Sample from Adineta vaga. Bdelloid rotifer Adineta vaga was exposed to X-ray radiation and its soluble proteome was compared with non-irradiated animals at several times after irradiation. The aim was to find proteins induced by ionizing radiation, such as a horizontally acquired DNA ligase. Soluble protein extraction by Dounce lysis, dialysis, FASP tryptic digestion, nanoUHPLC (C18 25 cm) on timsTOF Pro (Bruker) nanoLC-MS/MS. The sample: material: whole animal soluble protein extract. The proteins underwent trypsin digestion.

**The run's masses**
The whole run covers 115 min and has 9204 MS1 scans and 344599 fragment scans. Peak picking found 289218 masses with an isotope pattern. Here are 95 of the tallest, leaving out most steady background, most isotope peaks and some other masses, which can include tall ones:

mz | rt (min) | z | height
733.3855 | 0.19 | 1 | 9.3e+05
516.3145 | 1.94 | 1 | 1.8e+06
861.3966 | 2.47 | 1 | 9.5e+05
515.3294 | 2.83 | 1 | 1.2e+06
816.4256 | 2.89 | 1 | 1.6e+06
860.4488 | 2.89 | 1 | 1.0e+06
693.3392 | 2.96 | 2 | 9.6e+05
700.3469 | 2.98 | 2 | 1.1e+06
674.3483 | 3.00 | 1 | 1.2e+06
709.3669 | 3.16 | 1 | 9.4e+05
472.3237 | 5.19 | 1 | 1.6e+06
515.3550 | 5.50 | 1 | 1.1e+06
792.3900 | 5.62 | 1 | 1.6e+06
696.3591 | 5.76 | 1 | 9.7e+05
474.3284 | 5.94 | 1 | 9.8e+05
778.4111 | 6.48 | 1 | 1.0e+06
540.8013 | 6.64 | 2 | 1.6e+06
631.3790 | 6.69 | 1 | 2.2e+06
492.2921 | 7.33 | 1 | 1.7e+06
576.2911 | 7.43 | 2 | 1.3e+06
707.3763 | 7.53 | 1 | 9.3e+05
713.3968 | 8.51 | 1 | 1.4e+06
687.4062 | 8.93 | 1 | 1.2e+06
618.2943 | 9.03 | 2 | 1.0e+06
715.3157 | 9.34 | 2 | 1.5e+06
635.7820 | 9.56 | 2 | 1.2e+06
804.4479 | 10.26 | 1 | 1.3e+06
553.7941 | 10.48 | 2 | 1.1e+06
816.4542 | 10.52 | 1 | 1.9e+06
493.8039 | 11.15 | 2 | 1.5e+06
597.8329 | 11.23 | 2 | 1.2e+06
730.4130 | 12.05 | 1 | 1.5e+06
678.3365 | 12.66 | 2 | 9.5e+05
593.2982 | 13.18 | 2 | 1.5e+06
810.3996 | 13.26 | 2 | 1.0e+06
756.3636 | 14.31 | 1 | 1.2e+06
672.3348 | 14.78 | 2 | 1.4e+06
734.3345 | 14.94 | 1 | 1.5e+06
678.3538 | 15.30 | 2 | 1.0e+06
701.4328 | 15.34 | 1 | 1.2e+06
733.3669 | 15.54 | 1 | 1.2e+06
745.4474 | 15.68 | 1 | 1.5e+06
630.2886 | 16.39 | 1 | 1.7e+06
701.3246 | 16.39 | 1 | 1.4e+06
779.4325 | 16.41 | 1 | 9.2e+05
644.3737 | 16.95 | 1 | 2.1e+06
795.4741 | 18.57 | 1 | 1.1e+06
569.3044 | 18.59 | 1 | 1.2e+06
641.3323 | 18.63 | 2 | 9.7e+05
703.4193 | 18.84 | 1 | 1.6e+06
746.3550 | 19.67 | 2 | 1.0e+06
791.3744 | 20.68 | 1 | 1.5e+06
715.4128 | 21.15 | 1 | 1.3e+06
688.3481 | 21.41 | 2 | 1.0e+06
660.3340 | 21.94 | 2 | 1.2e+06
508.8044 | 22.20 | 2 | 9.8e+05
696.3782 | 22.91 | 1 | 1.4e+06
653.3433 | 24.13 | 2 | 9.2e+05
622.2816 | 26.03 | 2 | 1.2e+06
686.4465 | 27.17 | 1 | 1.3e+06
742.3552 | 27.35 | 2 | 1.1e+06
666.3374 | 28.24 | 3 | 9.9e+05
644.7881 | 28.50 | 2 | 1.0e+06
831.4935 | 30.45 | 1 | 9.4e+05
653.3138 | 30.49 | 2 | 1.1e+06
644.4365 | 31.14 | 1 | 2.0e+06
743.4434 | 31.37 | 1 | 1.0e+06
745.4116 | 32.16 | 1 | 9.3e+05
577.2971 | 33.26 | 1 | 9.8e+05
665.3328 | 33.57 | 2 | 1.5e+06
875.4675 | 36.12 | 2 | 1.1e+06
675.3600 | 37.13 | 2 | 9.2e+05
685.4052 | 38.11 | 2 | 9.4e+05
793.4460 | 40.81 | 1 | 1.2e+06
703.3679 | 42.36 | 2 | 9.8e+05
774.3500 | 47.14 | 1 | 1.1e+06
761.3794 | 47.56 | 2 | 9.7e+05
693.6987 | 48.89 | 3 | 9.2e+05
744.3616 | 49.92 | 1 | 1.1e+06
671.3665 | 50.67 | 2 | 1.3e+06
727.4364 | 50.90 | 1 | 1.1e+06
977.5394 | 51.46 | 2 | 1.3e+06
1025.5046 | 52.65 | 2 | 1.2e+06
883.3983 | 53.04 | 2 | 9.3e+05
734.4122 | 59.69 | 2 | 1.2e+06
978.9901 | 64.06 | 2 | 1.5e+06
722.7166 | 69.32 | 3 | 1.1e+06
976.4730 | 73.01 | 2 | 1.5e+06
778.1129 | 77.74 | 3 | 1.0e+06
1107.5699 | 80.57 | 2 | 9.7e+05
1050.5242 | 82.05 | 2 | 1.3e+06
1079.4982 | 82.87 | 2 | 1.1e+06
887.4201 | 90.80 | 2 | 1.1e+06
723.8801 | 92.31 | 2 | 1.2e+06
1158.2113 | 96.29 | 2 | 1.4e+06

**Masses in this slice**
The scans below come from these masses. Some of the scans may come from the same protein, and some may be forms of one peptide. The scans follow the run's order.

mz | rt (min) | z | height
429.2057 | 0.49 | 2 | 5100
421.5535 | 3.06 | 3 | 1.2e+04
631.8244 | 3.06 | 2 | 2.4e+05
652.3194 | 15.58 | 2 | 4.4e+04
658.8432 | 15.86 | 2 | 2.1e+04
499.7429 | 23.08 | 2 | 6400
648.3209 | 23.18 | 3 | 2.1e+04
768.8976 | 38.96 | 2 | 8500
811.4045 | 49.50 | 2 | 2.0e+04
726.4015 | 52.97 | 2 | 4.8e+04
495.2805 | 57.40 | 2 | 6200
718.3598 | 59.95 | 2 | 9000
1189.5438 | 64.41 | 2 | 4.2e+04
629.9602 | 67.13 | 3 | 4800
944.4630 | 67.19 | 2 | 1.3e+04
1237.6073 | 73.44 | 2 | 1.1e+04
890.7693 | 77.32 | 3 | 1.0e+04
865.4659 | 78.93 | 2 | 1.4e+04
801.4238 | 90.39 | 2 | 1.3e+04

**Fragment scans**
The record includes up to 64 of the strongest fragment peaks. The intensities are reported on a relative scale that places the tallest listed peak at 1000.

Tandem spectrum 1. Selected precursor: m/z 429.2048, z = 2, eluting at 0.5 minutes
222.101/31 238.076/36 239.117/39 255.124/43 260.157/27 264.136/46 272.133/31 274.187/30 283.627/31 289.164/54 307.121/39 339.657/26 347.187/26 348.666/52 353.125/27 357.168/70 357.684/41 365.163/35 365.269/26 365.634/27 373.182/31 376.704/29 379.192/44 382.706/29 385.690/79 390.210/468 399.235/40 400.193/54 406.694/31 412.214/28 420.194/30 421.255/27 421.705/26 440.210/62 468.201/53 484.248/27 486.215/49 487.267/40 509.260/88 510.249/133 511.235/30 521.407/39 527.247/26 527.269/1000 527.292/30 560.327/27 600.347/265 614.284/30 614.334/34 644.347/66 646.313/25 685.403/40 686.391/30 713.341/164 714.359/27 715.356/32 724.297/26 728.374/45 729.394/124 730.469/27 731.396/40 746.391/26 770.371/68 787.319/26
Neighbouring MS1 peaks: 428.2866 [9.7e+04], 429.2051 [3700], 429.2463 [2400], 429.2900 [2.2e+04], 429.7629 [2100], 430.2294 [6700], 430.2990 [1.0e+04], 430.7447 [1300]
Assignments:
239.12,internal-HT
264.14,y4^2+
272.13,y2-NH3
289.16,y2
348.67,y5-NH3^2+
373.18,y3-NH3
385.69,y6^2+
390.21,y3
420.19,precursor-H2O^2+
468.20,b4
509.26,y4-H2O
510.25,y4-NH3
527.27,y4
713.34,y5
770.37,y6
Sequence: SGWHTNR 98%
Protein: Amine oxidase domain-containing protein (EDS130_LOCUS1455, A0A813NIV2, Adineta ricciae)

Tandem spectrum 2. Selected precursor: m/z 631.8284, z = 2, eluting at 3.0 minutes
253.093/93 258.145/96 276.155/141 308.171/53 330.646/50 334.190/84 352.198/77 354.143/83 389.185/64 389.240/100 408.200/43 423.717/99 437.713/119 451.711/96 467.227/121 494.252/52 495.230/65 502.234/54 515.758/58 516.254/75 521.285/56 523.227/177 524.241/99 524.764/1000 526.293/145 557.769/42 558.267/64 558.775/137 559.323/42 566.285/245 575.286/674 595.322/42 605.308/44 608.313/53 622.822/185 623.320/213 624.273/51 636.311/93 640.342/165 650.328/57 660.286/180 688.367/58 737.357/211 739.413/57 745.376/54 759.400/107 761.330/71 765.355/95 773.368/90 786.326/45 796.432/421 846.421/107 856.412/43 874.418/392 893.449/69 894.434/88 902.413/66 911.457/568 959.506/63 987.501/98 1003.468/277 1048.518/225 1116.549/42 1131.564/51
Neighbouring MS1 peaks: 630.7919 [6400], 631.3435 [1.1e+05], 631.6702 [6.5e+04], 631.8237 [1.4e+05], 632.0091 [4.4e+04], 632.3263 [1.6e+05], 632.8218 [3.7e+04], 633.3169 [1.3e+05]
Assignments:
253.09,internal-HD
258.15,y2-H2O
276.16,y2
334.19,b3-H2O
352.20,b3
354.14,internal-THD
389.24,y3
408.20,internal-GVNH
437.71,b8^2+
467.23,b4
494.25,b9^2+
515.76,y9-H2O^2+
516.25,y9-NH3^2+
524.24,b5
524.76,y9^2+
526.29,y4
558.78,b10^2+
566.29,y10-H2O^2+
575.29,y10^2+
595.32,a6
605.31,b6-H2O
622.82,precursor-H2O^2+
623.32,b6
640.34,y5
737.36,b7
739.41,y6
796.43,y7
846.42,a8
856.41,b8-H2O
874.42,b8
893.45,y8-H2O
894.43,y8-NH3
911.46,y8
959.51,a9
987.50,b9
1048.52,y9
1116.55,b10
1131.56,y10-H2O
Sequence: ITHDGVNHIEK 99%
Protein: BPTI/Kunitz inhibitor domain-containing protein (EDS130_LOCUS4070, A0A813RSZ5, Adineta ricciae)

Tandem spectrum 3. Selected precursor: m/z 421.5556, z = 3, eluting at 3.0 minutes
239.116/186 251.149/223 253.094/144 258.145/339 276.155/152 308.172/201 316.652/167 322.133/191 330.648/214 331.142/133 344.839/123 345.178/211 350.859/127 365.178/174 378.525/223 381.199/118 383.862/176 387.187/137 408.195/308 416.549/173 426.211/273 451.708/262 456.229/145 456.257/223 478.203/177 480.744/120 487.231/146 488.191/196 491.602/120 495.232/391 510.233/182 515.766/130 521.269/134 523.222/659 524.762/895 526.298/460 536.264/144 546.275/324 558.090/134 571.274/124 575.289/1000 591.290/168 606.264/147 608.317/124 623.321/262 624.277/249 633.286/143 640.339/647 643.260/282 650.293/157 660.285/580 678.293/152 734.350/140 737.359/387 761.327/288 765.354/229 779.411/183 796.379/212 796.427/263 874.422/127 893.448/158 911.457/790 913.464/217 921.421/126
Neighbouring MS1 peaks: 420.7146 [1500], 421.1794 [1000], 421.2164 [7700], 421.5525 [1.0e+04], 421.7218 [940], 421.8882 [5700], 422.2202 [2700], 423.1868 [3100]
Same neutral mass as scan 2, at another charge and at about the same time. Shared peaks include scan 2's b8, y2, y4, y5, y7, y8, y9^2+ and y10^2+.
Assignments:
258.15,y2-H2O
276.16,y2
383.86,y10^3+
456.23,y8^2+
515.77,y9-H2O^2+
524.76,y9^2+
526.30,y4
575.29,y10^2+
623.32,b6
640.34,y5
737.36,b7
779.41,y7-NH3
796.43,y7
874.42,b8
893.45,y8-H2O
911.46,y8
Sequence: ITHDGVNHIEK 99%
Protein: BPTI/Kunitz inhibitor domain-containing protein (EDS130_LOCUS4070, A0A813RSZ5, Adineta ricciae)

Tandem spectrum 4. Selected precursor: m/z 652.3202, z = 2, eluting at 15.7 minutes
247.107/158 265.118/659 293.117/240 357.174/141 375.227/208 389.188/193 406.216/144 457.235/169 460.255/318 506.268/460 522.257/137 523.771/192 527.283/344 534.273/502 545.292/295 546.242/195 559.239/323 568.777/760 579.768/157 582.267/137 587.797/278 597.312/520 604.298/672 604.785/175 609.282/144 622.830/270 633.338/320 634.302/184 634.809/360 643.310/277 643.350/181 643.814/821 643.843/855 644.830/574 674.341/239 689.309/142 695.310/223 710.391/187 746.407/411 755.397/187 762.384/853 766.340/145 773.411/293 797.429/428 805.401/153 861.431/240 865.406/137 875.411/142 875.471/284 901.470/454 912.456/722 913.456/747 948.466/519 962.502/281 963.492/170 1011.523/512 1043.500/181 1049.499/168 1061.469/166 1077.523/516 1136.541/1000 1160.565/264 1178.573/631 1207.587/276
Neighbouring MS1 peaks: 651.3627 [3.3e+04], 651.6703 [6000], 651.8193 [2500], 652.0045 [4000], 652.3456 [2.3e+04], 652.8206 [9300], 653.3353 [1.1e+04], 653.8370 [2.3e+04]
Assignments:
265.12,a2
293.12,b2
460.26,y4
506.27,y9^2+
587.80,y10^2+
597.31,y5
643.31,precursor-H2O^2+
643.81,precursor-NH3^2+
689.31,b6-H2O
710.39,y6
797.43,y7
912.46,y8
913.46,y8 isotope
1011.52,y9
Sequence: EYVDSLHQNAK 98%
Protein: Small G protein signaling modulator 2 (XAT740_LOCUS23339, A0A814VXY4, Adineta ricciae)

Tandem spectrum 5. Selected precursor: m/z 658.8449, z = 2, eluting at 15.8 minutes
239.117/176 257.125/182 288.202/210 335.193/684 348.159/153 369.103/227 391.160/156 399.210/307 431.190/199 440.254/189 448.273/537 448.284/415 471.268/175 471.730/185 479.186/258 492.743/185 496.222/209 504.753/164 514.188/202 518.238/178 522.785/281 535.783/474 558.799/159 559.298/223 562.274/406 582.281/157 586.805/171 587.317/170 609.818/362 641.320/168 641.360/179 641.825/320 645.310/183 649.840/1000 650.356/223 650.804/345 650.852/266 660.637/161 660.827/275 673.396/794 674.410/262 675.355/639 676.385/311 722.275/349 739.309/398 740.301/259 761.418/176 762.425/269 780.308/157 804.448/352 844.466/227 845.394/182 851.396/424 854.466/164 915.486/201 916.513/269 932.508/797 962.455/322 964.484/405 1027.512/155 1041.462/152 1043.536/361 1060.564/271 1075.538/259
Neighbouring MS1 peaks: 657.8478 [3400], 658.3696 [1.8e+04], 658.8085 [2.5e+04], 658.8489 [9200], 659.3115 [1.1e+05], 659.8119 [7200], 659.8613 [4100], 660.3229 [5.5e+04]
Assignments:
239.12,b2-H2O
257.13,b2
335.19,y3
448.27,y4
649.84,precursor-H2O^2+
676.39,y6
739.31,b6-NH3
804.45,y7
851.40,b7-H2O
915.49,y8-NH3
932.51,y8
964.48,b8-H2O
1043.54,y9-NH3
1060.56,y9
Sequence: QQQQQDLITSK 95%
Protein: NOT2/NOT3/NOT5 C-terminal domain-containing protein (EDS130_LOCUS2735, A0A815GH29, Adineta ricciae)

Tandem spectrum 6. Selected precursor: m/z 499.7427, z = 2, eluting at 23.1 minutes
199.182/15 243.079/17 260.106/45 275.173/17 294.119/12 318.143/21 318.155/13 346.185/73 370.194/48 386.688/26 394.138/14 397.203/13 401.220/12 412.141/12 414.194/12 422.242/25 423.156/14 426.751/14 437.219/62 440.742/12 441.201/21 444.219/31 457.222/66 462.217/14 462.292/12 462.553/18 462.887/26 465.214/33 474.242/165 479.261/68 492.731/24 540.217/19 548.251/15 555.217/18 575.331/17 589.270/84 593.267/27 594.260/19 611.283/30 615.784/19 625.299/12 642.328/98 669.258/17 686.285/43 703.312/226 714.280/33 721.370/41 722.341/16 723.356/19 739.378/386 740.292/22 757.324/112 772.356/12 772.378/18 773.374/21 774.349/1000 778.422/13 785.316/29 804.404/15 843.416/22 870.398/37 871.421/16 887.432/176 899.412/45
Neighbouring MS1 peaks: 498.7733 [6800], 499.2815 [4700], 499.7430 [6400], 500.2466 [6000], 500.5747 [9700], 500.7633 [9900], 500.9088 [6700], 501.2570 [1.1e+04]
Assignments:
260.11,b2
275.17,y2
318.14,internal-PYG
370.19,y6^2+
422.24,y3
465.21,internal-PYGF
479.26,y4
625.30,y5-NH3
642.33,y5
739.38,y6
899.41,y7
Sequence: VC[Carbamidomethyl]PYGFQK 98%
Protein: BPTI/Kunitz inhibitor domain-containing protein (EDS130_LOCUS4070, A0A813RSZ5, Adineta ricciae)

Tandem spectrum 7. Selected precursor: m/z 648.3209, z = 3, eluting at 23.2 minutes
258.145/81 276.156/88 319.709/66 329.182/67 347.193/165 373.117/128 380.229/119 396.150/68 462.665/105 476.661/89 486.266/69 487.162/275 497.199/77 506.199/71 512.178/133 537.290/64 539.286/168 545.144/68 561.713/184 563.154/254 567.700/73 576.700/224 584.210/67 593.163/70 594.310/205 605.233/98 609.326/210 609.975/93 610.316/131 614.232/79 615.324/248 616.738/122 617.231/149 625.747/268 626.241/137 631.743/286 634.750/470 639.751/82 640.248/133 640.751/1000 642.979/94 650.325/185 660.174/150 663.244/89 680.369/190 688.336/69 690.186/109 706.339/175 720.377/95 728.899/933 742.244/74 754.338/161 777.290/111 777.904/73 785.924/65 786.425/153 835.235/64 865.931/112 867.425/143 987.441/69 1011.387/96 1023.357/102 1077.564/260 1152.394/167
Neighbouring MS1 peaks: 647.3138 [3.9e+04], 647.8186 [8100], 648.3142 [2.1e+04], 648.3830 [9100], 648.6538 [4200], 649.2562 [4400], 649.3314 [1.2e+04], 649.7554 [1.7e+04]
Assignments:
373.12,b3
380.23,internal-PPGK
487.16,b4
537.29,y4
539.29,y9^2+
584.21,b5
594.31,y5
609.98,y16^3+
680.37,y12^2+
720.38,y13-NH3^2+
728.90,y13^2+
754.34,y6
785.92,y14^2+
865.93,y15^2+
867.43,y7
1077.56,y9
Sequence: DPC[Carbamidomethyl]NPPGKPILC[Carbamidomethyl]GPHQR 99%
Protein: BPTI/Kunitz inhibitor domain-containing protein (EDS130_LOCUS4070, A0A813RSZ5, Adineta ricciae)

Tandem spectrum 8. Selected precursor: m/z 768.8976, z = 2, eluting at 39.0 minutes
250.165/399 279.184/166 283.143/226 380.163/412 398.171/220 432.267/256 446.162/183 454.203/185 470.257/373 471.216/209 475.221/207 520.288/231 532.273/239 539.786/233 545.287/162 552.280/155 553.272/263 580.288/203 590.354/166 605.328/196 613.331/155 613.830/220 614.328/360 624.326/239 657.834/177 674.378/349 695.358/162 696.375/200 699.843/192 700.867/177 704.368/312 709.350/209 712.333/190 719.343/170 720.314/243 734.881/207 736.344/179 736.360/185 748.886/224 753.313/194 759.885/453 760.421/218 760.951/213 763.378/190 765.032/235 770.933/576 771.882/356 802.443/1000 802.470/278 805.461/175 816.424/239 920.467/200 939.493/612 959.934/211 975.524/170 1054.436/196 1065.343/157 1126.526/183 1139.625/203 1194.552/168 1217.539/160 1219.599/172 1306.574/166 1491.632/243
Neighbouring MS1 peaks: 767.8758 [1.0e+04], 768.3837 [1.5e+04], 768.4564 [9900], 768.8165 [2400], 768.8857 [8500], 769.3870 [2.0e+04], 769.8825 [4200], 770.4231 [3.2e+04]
Assignments:
283.14,a2
380.16,b3-H2O
398.17,b3
470.26,y9^2+
553.27,b10^2+
580.29,b5-H2O
613.83,y12^2+
674.38,y6
695.36,y13^2+
759.89,precursor-H2O^2+
802.44,y8
939.49,y9
1139.63,y11
Sequence: FYSTVHGALESGIR 99%
Protein: Amine oxidase domain-containing protein (EDS130_LOCUS1455, A0A813NIV2, Adineta ricciae)

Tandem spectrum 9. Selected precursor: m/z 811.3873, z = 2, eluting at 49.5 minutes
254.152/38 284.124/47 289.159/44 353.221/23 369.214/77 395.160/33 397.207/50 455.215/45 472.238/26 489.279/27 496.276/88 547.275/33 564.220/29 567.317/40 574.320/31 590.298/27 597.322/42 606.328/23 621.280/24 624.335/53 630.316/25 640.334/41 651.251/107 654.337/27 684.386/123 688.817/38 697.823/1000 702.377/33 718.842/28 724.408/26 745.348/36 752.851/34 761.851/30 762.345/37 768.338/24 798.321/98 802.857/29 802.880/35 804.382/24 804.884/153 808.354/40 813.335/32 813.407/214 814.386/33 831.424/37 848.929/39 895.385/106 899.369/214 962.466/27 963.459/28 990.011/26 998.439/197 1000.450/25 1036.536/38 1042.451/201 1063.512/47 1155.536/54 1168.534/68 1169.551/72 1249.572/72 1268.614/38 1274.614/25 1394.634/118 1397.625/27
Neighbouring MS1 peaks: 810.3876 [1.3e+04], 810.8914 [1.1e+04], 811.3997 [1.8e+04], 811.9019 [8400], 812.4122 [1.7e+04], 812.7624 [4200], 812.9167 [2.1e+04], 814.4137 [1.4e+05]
Assignments:
284.12,internal-PEG
289.16,y2
397.21,internal-PEGI
496.28,internal-PEGIV
564.22,y4
597.32,internal-PEGIVT
606.33,b6-H2O
624.34,b6
651.25,y5
688.82,y12-H2O^2+
697.82,y12^2+
752.85,y13-H2O^2+
761.85,y13^2+
798.32,y6
802.88,precursor-NH3^2+
899.37,y7
998.44,y8
1168.53,y10
1394.63,y12
Sequence: VQPEGIVTFSC[Carbamidomethyl]DNR 60% / VQPEGVITFSC[Carbamidomethyl]DNR 15% / anything else 25%
Two adjacent residues could be the other way round.

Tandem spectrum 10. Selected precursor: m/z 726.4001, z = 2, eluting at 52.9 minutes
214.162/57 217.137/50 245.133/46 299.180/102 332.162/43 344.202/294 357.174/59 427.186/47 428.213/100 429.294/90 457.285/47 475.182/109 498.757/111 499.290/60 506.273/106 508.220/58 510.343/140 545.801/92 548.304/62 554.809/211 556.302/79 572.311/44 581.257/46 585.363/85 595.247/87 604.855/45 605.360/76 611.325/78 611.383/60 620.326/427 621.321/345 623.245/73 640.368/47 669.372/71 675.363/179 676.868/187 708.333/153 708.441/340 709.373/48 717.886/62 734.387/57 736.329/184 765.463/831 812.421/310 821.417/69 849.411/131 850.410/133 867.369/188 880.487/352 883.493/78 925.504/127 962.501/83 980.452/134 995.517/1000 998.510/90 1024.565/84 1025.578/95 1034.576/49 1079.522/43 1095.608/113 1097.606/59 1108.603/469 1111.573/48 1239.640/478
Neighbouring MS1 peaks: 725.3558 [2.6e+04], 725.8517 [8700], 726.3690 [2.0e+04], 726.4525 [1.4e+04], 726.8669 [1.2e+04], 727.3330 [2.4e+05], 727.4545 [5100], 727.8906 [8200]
Assignments:
357.17,b3
428.21,b4
548.30,y9^2+
604.86,y10^2+
640.37,b6
669.37,y11^2+
675.36,y5
717.89,precursor-NH3^2+
812.42,y6
925.50,y7
1024.57,y8
1095.61,y9
Sequence: NELAVLHQMIQR 85% / anything else 15%
Protein: Arf-GAP domain-containing protein (EDS130_LOCUS6439, A0A815ISW7, Adineta ricciae)

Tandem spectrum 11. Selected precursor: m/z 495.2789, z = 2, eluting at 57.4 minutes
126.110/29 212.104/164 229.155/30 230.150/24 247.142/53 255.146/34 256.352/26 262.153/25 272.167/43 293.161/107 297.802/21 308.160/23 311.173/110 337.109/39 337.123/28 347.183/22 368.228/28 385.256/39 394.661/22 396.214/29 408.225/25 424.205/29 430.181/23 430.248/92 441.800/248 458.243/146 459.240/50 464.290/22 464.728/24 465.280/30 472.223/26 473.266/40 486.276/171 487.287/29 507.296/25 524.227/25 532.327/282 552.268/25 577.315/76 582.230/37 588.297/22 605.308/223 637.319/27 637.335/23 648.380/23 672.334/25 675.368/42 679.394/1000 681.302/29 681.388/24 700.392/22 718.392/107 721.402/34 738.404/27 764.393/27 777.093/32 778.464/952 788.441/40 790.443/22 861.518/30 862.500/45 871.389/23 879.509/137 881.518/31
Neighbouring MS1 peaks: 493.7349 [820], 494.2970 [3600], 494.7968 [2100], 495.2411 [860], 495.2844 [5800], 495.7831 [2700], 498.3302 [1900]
Assignments:
212.10,b2
255.15,y2-NH3
272.17,y2
293.16,b3-H2O
311.17,b3
368.23,y3-NH3
385.26,y3
430.25,a4
458.24,b4
486.28,precursor-H2O^2+
507.30,internal-VFFL
532.33,y4
577.32,a5
605.31,b5
679.39,y5
700.39,b6-H2O
718.39,b6
778.46,y6
Sequence: QT[Dehydrated]VFFLPR 55% / anything else 45%
Protein: type I protein arginine methyltransferase (XAT740_LOCUS21963, A0A814U363, Adineta ricciae), if the peptide is right

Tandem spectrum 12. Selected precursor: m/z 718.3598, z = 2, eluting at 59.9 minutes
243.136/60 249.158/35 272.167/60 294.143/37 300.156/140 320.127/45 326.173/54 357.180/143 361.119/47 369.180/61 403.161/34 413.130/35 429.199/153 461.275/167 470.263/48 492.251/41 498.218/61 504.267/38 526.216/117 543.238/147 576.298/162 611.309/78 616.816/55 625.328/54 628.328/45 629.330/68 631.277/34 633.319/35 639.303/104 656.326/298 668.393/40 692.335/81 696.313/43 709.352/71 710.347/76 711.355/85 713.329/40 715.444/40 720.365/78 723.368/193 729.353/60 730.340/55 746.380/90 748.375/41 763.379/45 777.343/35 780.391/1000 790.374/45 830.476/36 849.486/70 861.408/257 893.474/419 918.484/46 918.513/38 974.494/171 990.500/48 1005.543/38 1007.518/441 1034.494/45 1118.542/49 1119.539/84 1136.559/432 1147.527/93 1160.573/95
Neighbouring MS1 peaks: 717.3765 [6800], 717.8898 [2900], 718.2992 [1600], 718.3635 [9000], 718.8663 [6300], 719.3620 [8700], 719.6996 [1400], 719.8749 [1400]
Assignments:
300.16,b3
320.13,internal-GFD
357.18,internal-ENL
429.20,b4
461.28,y4
504.27,y9^2+
526.22,b5-NH3
543.24,b5
576.30,y5
628.33,a6
639.30,b6-NH3
656.33,b6
709.35,precursor-H2O^2+
723.37,y6
780.39,y7
893.47,y8
990.50,y9-NH3
1007.52,y9
1118.54,y10-H2O
1119.54,y10-NH3
1136.56,y10
Sequence: Q[Deamidated]AVENLGFDTVNK 95%
Protein: Amine oxidase domain-containing protein (EDS130_LOCUS1455, A0A813NIV2, Adineta ricciae)

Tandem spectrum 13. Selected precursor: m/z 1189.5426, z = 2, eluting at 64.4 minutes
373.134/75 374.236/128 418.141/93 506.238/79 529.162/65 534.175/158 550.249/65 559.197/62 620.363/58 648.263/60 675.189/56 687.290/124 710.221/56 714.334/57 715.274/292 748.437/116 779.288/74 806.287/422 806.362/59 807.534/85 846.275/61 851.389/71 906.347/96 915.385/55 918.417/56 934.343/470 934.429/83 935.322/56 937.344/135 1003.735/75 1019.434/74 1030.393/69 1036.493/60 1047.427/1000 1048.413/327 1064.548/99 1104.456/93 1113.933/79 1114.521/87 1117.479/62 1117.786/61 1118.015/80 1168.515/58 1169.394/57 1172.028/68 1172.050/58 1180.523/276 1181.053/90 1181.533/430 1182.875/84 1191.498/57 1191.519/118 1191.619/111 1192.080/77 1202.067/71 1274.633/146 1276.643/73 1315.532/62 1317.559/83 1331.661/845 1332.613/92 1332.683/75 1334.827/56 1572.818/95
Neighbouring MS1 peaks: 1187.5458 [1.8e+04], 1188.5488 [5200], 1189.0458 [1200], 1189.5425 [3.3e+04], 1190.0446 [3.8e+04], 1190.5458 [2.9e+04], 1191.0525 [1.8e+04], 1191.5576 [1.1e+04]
Assignments: no assignments
Sequence: unassigned

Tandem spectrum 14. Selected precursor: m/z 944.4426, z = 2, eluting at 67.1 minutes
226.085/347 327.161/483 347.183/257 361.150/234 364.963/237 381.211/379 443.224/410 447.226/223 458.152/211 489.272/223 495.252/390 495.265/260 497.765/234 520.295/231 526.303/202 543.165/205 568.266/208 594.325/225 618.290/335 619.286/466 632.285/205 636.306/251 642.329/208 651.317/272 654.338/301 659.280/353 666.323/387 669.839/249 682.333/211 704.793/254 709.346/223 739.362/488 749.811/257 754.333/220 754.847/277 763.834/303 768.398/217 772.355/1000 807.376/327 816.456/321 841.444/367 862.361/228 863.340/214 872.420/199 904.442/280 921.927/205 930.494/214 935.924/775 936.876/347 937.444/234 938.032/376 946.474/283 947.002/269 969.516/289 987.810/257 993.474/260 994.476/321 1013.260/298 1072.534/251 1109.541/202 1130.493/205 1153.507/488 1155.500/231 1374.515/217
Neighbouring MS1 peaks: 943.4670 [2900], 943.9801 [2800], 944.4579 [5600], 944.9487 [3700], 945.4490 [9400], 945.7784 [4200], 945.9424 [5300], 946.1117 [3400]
Assignments:
327.16,b4-H2O
381.21,y3
495.25,y4
594.33,y5
618.29,b7-H2O
636.31,b7
709.35,y6
754.33,b14^2+
763.83,y13-NH3^2+
772.36,y13^2+
872.42,y15^2+
935.92,precursor-NH3^2+
993.47,y8
994.48,y8 isotope
1153.51,y9
Sequence: SGSISGFVC[Carbamidomethyl]HFDVNFSK 99%
Protein: type I protein arginine methyltransferase (XAT740_LOCUS21963, A0A814U363, Adineta ricciae)

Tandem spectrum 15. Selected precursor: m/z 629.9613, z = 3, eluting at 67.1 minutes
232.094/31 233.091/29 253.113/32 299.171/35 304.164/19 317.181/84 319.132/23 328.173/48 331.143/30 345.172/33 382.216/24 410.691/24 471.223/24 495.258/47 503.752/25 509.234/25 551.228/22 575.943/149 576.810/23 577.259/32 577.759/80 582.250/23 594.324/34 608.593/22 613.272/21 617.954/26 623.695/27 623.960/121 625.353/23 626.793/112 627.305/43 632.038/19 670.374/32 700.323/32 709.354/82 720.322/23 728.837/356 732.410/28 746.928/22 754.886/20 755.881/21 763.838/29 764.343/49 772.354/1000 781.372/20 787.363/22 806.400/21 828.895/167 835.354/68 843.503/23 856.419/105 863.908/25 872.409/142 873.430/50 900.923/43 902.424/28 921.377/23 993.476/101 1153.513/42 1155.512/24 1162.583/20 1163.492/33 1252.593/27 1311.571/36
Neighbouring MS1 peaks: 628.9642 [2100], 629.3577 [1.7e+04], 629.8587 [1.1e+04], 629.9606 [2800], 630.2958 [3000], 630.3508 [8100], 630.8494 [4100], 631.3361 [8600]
Same neutral mass as scan 14, in a different charge state and at about the same time. Shared peaks include scan 14's y4, y5, y6, y8, y9, y13^2+ and y15^2+.
Assignments:
232.09,b3
304.16,internal-GFV
317.18,a4
345.17,b4
471.22,b6-H2O
495.26,y4
577.26,y9^2+
594.32,y5
623.96,precursor-H2O^3+
626.79,y10^2+
700.32,y11^2+
709.35,y6
720.32,y12-NH3^2+
728.84,y12^2+
763.84,y13-NH3^2+
764.34,y13-NH3^2+ isotope
772.35,y13^2+
828.90,y14^2+
856.42,y7
863.91,y15-NH3^2+
872.41,y15^2+
900.92,y16^2+
993.48,y8
1153.51,y9
1252.59,y10
Sequence: SGSISGFVC[Carbamidomethyl]HFDVNFSK 99%
Protein: type I protein arginine methyltransferase (XAT740_LOCUS21963, A0A814U363, Adineta ricciae)

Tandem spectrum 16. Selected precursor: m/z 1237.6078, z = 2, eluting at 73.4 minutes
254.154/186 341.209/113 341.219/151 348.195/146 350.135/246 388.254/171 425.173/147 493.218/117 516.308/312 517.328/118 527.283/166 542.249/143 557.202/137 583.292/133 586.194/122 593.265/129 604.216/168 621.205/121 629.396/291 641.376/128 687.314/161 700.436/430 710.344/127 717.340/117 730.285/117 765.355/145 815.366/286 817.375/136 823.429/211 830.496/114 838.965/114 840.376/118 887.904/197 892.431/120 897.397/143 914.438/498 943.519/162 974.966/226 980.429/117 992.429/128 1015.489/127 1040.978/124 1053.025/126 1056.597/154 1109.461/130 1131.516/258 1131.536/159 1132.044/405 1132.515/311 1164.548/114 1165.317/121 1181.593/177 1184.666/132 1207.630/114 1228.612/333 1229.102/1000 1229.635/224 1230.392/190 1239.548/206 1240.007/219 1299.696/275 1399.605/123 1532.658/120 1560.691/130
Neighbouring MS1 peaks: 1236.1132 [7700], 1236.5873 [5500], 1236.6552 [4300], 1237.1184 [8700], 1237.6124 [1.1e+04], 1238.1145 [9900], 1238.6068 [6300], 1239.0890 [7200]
Assignments:
341.22,b3
388.25,y3
516.31,y4
527.28,b5
629.40,y5
700.44,y6
815.37,b7
897.40,b8-NH3
914.44,b8
943.52,y8
1015.49,b9
1056.60,y9
1131.54,y19^2+
1132.04,y19^2+ isotope
1184.67,y10
1228.61,precursor-H2O^2+
1229.10,precursor-NH3^2+
1299.70,y11
Sequence: LVQADQC[Carbamidomethyl]VTC[Carbamidomethyl]DQINEALQQLK 99%
Protein: Uncharacterized protein (XAT740_LOCUS20453, A0A814S0U0, Adineta ricciae)

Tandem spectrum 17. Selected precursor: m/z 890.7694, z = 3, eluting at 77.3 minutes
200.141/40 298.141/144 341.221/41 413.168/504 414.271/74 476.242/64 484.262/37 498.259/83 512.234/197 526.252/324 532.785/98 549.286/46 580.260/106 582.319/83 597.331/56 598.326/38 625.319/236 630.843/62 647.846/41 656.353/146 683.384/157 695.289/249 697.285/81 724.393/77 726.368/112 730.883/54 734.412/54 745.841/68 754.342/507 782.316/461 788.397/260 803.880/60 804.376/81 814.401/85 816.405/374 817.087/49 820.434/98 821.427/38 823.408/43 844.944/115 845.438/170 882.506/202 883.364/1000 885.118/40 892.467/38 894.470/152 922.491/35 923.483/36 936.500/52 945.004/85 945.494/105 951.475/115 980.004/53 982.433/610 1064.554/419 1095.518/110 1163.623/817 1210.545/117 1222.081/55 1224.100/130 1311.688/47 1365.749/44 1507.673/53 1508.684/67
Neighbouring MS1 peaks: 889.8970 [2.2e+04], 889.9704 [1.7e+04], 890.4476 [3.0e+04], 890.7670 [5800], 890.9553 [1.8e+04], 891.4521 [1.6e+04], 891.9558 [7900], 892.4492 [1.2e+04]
Assignments:
200.14,a2
298.14,internal-PAE
341.22,b3
413.17,internal-PAED
476.24,b9^2+
526.25,internal-PAEDI
532.79,b10^2+
580.26,y4
582.32,b11^2+
625.32,internal-PAEDIV
630.84,b12^2+
695.29,y5
730.88,b14^2+
745.84,y13-NH3^2+
754.34,y13^2+
782.32,y6
788.40,b15^2+
803.88,y14^2+
804.38,y14^2+ isotope
820.43,b8
844.94,b16^2+
845.44,b16^2+ isotope
883.36,y7
894.47,b17^2+
923.48,a9
945.00,b18^2+
951.48,b9
980.00,b19-NH3^2+
982.43,y8
1064.55,b10
1095.52,y9
1163.62,b11
1210.55,y10
1222.08,y22^2+
1507.67,y13
1508.68,y13 isotope
Sequence: NILADGHVMIVPAEDIVTSDC[Carbamidomethyl]C[Carbamidomethyl]IK 99%
Protein: type I protein arginine methyltransferase (XAT740_LOCUS21963, A0A814U363, Adineta ricciae)

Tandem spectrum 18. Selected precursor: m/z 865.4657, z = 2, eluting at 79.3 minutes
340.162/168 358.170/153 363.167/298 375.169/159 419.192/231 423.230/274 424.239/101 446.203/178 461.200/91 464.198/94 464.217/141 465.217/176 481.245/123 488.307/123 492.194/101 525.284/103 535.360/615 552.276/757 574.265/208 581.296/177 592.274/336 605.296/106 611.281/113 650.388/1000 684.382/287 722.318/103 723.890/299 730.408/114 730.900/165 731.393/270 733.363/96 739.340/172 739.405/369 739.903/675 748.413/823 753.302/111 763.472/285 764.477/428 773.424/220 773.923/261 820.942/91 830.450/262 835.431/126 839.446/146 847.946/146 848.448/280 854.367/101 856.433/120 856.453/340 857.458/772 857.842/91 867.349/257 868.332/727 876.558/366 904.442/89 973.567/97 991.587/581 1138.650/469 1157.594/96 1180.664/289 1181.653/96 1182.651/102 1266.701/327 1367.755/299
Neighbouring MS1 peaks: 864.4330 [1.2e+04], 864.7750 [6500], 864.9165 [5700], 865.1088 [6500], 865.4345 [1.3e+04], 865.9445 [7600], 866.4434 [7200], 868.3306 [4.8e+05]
Assignments: no assignments
Sequence: no confident match

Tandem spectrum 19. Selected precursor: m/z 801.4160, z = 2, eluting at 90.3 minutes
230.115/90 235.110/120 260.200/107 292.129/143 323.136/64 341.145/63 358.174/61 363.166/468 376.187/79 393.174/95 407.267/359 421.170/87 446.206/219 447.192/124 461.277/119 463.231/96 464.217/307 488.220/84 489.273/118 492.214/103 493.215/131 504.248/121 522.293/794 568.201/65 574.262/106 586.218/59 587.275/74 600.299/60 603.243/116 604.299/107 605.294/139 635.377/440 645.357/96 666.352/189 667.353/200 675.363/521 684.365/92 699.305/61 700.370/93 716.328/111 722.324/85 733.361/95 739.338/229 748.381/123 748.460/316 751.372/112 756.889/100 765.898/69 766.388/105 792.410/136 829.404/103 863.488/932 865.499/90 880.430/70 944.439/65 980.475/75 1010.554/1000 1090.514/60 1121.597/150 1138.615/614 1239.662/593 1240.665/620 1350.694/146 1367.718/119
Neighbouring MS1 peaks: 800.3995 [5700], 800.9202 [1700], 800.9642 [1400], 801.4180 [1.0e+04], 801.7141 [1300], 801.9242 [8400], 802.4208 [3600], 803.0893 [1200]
Assignments: no assignments
Sequence: unassigned

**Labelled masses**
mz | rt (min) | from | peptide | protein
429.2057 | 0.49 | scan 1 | SGWHTNR | Amine oxidase domain-containing protein (A0A813NIV2)
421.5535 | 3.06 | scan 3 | ITHDGVNHIEK | BPTI/Kunitz inhibitor domain-containing protein (A0A813RSZ5)
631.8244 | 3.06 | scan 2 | ITHDGVNHIEK | BPTI/Kunitz inhibitor domain-containing protein (A0A813RSZ5)
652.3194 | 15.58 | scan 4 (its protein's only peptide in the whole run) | EYVDSLHQNAK | Small G protein signaling modulator 2 (A0A814VXY4) (rests on one peptide)
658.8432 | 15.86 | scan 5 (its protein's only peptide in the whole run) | QQQQQDLITSK | NOT2/NOT3/NOT5 C-terminal domain-containing protein (A0A815GH29) (rests on one peptide)
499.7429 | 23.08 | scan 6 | VC[Carbamidomethyl]PYGFQK | BPTI/Kunitz inhibitor domain-containing protein (A0A813RSZ5)
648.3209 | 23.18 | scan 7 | DPC[Carbamidomethyl]NPPGKPILC[Carbamidomethyl]GPHQR | BPTI/Kunitz inhibitor domain-containing protein (A0A813RSZ5)
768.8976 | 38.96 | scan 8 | FYSTVHGALESGIR | Amine oxidase domain-containing protein (A0A813NIV2)
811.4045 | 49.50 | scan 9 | VQPEGIVTFSC[Carbamidomethyl]DNR (uncertain) | -
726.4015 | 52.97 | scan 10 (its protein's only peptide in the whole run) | NELAVLHQMIQR | Arf-GAP domain-containing protein (A0A815ISW7) (rests on one peptide)
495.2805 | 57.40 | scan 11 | QT[Dehydrated]VFFLPR (uncertain) | type I protein arginine methyltransferase (A0A814U363), if the peptide is right
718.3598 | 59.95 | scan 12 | Q[Deamidated]AVENLGFDTVNK | Amine oxidase domain-containing protein (A0A813NIV2)
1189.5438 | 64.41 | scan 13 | not assigned | -
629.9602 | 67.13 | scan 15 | SGSISGFVC[Carbamidomethyl]HFDVNFSK | type I protein arginine methyltransferase (A0A814U363)
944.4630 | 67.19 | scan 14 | SGSISGFVC[Carbamidomethyl]HFDVNFSK | type I protein arginine methyltransferase (A0A814U363)
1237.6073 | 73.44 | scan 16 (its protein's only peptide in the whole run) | LVQADQC[Carbamidomethyl]VTC[Carbamidomethyl]DQINEALQQLK | Uncharacterized protein (A0A814S0U0) (rests on one peptide)
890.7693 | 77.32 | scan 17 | NILADGHVMIVPAEDIVTSDC[Carbamidomethyl]C[Carbamidomethyl]IK | type I protein arginine methyltransferase (A0A814U363)
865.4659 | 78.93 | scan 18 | not assigned | -
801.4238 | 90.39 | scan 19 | not assigned | -

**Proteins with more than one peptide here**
- Scans 1, 8 and 12: 3 peptides of Amine oxidase domain-containing protein (EDS130_LOCUS1455, A0A813NIV2, Adineta ricciae). These scans cover residues 292-304, 412-418 and 462-475 of its 486 residues.
- Scans 2, 3, 6 and 7: 3 peptides of BPTI/Kunitz inhibitor domain-containing protein (EDS130_LOCUS4070, A0A813RSZ5, Adineta ricciae). These scans cover residues 32-42, 160-167 and 178-194 of its 280 residues.
- Scans 14, 15 and 17: 2 peptides of type I protein arginine methyltransferase (XAT740_LOCUS21963, A0A814U363, Adineta ricciae). These scans cover residues 379-402 and 427-443 of its 513 residues. Scan 11 may belong here too.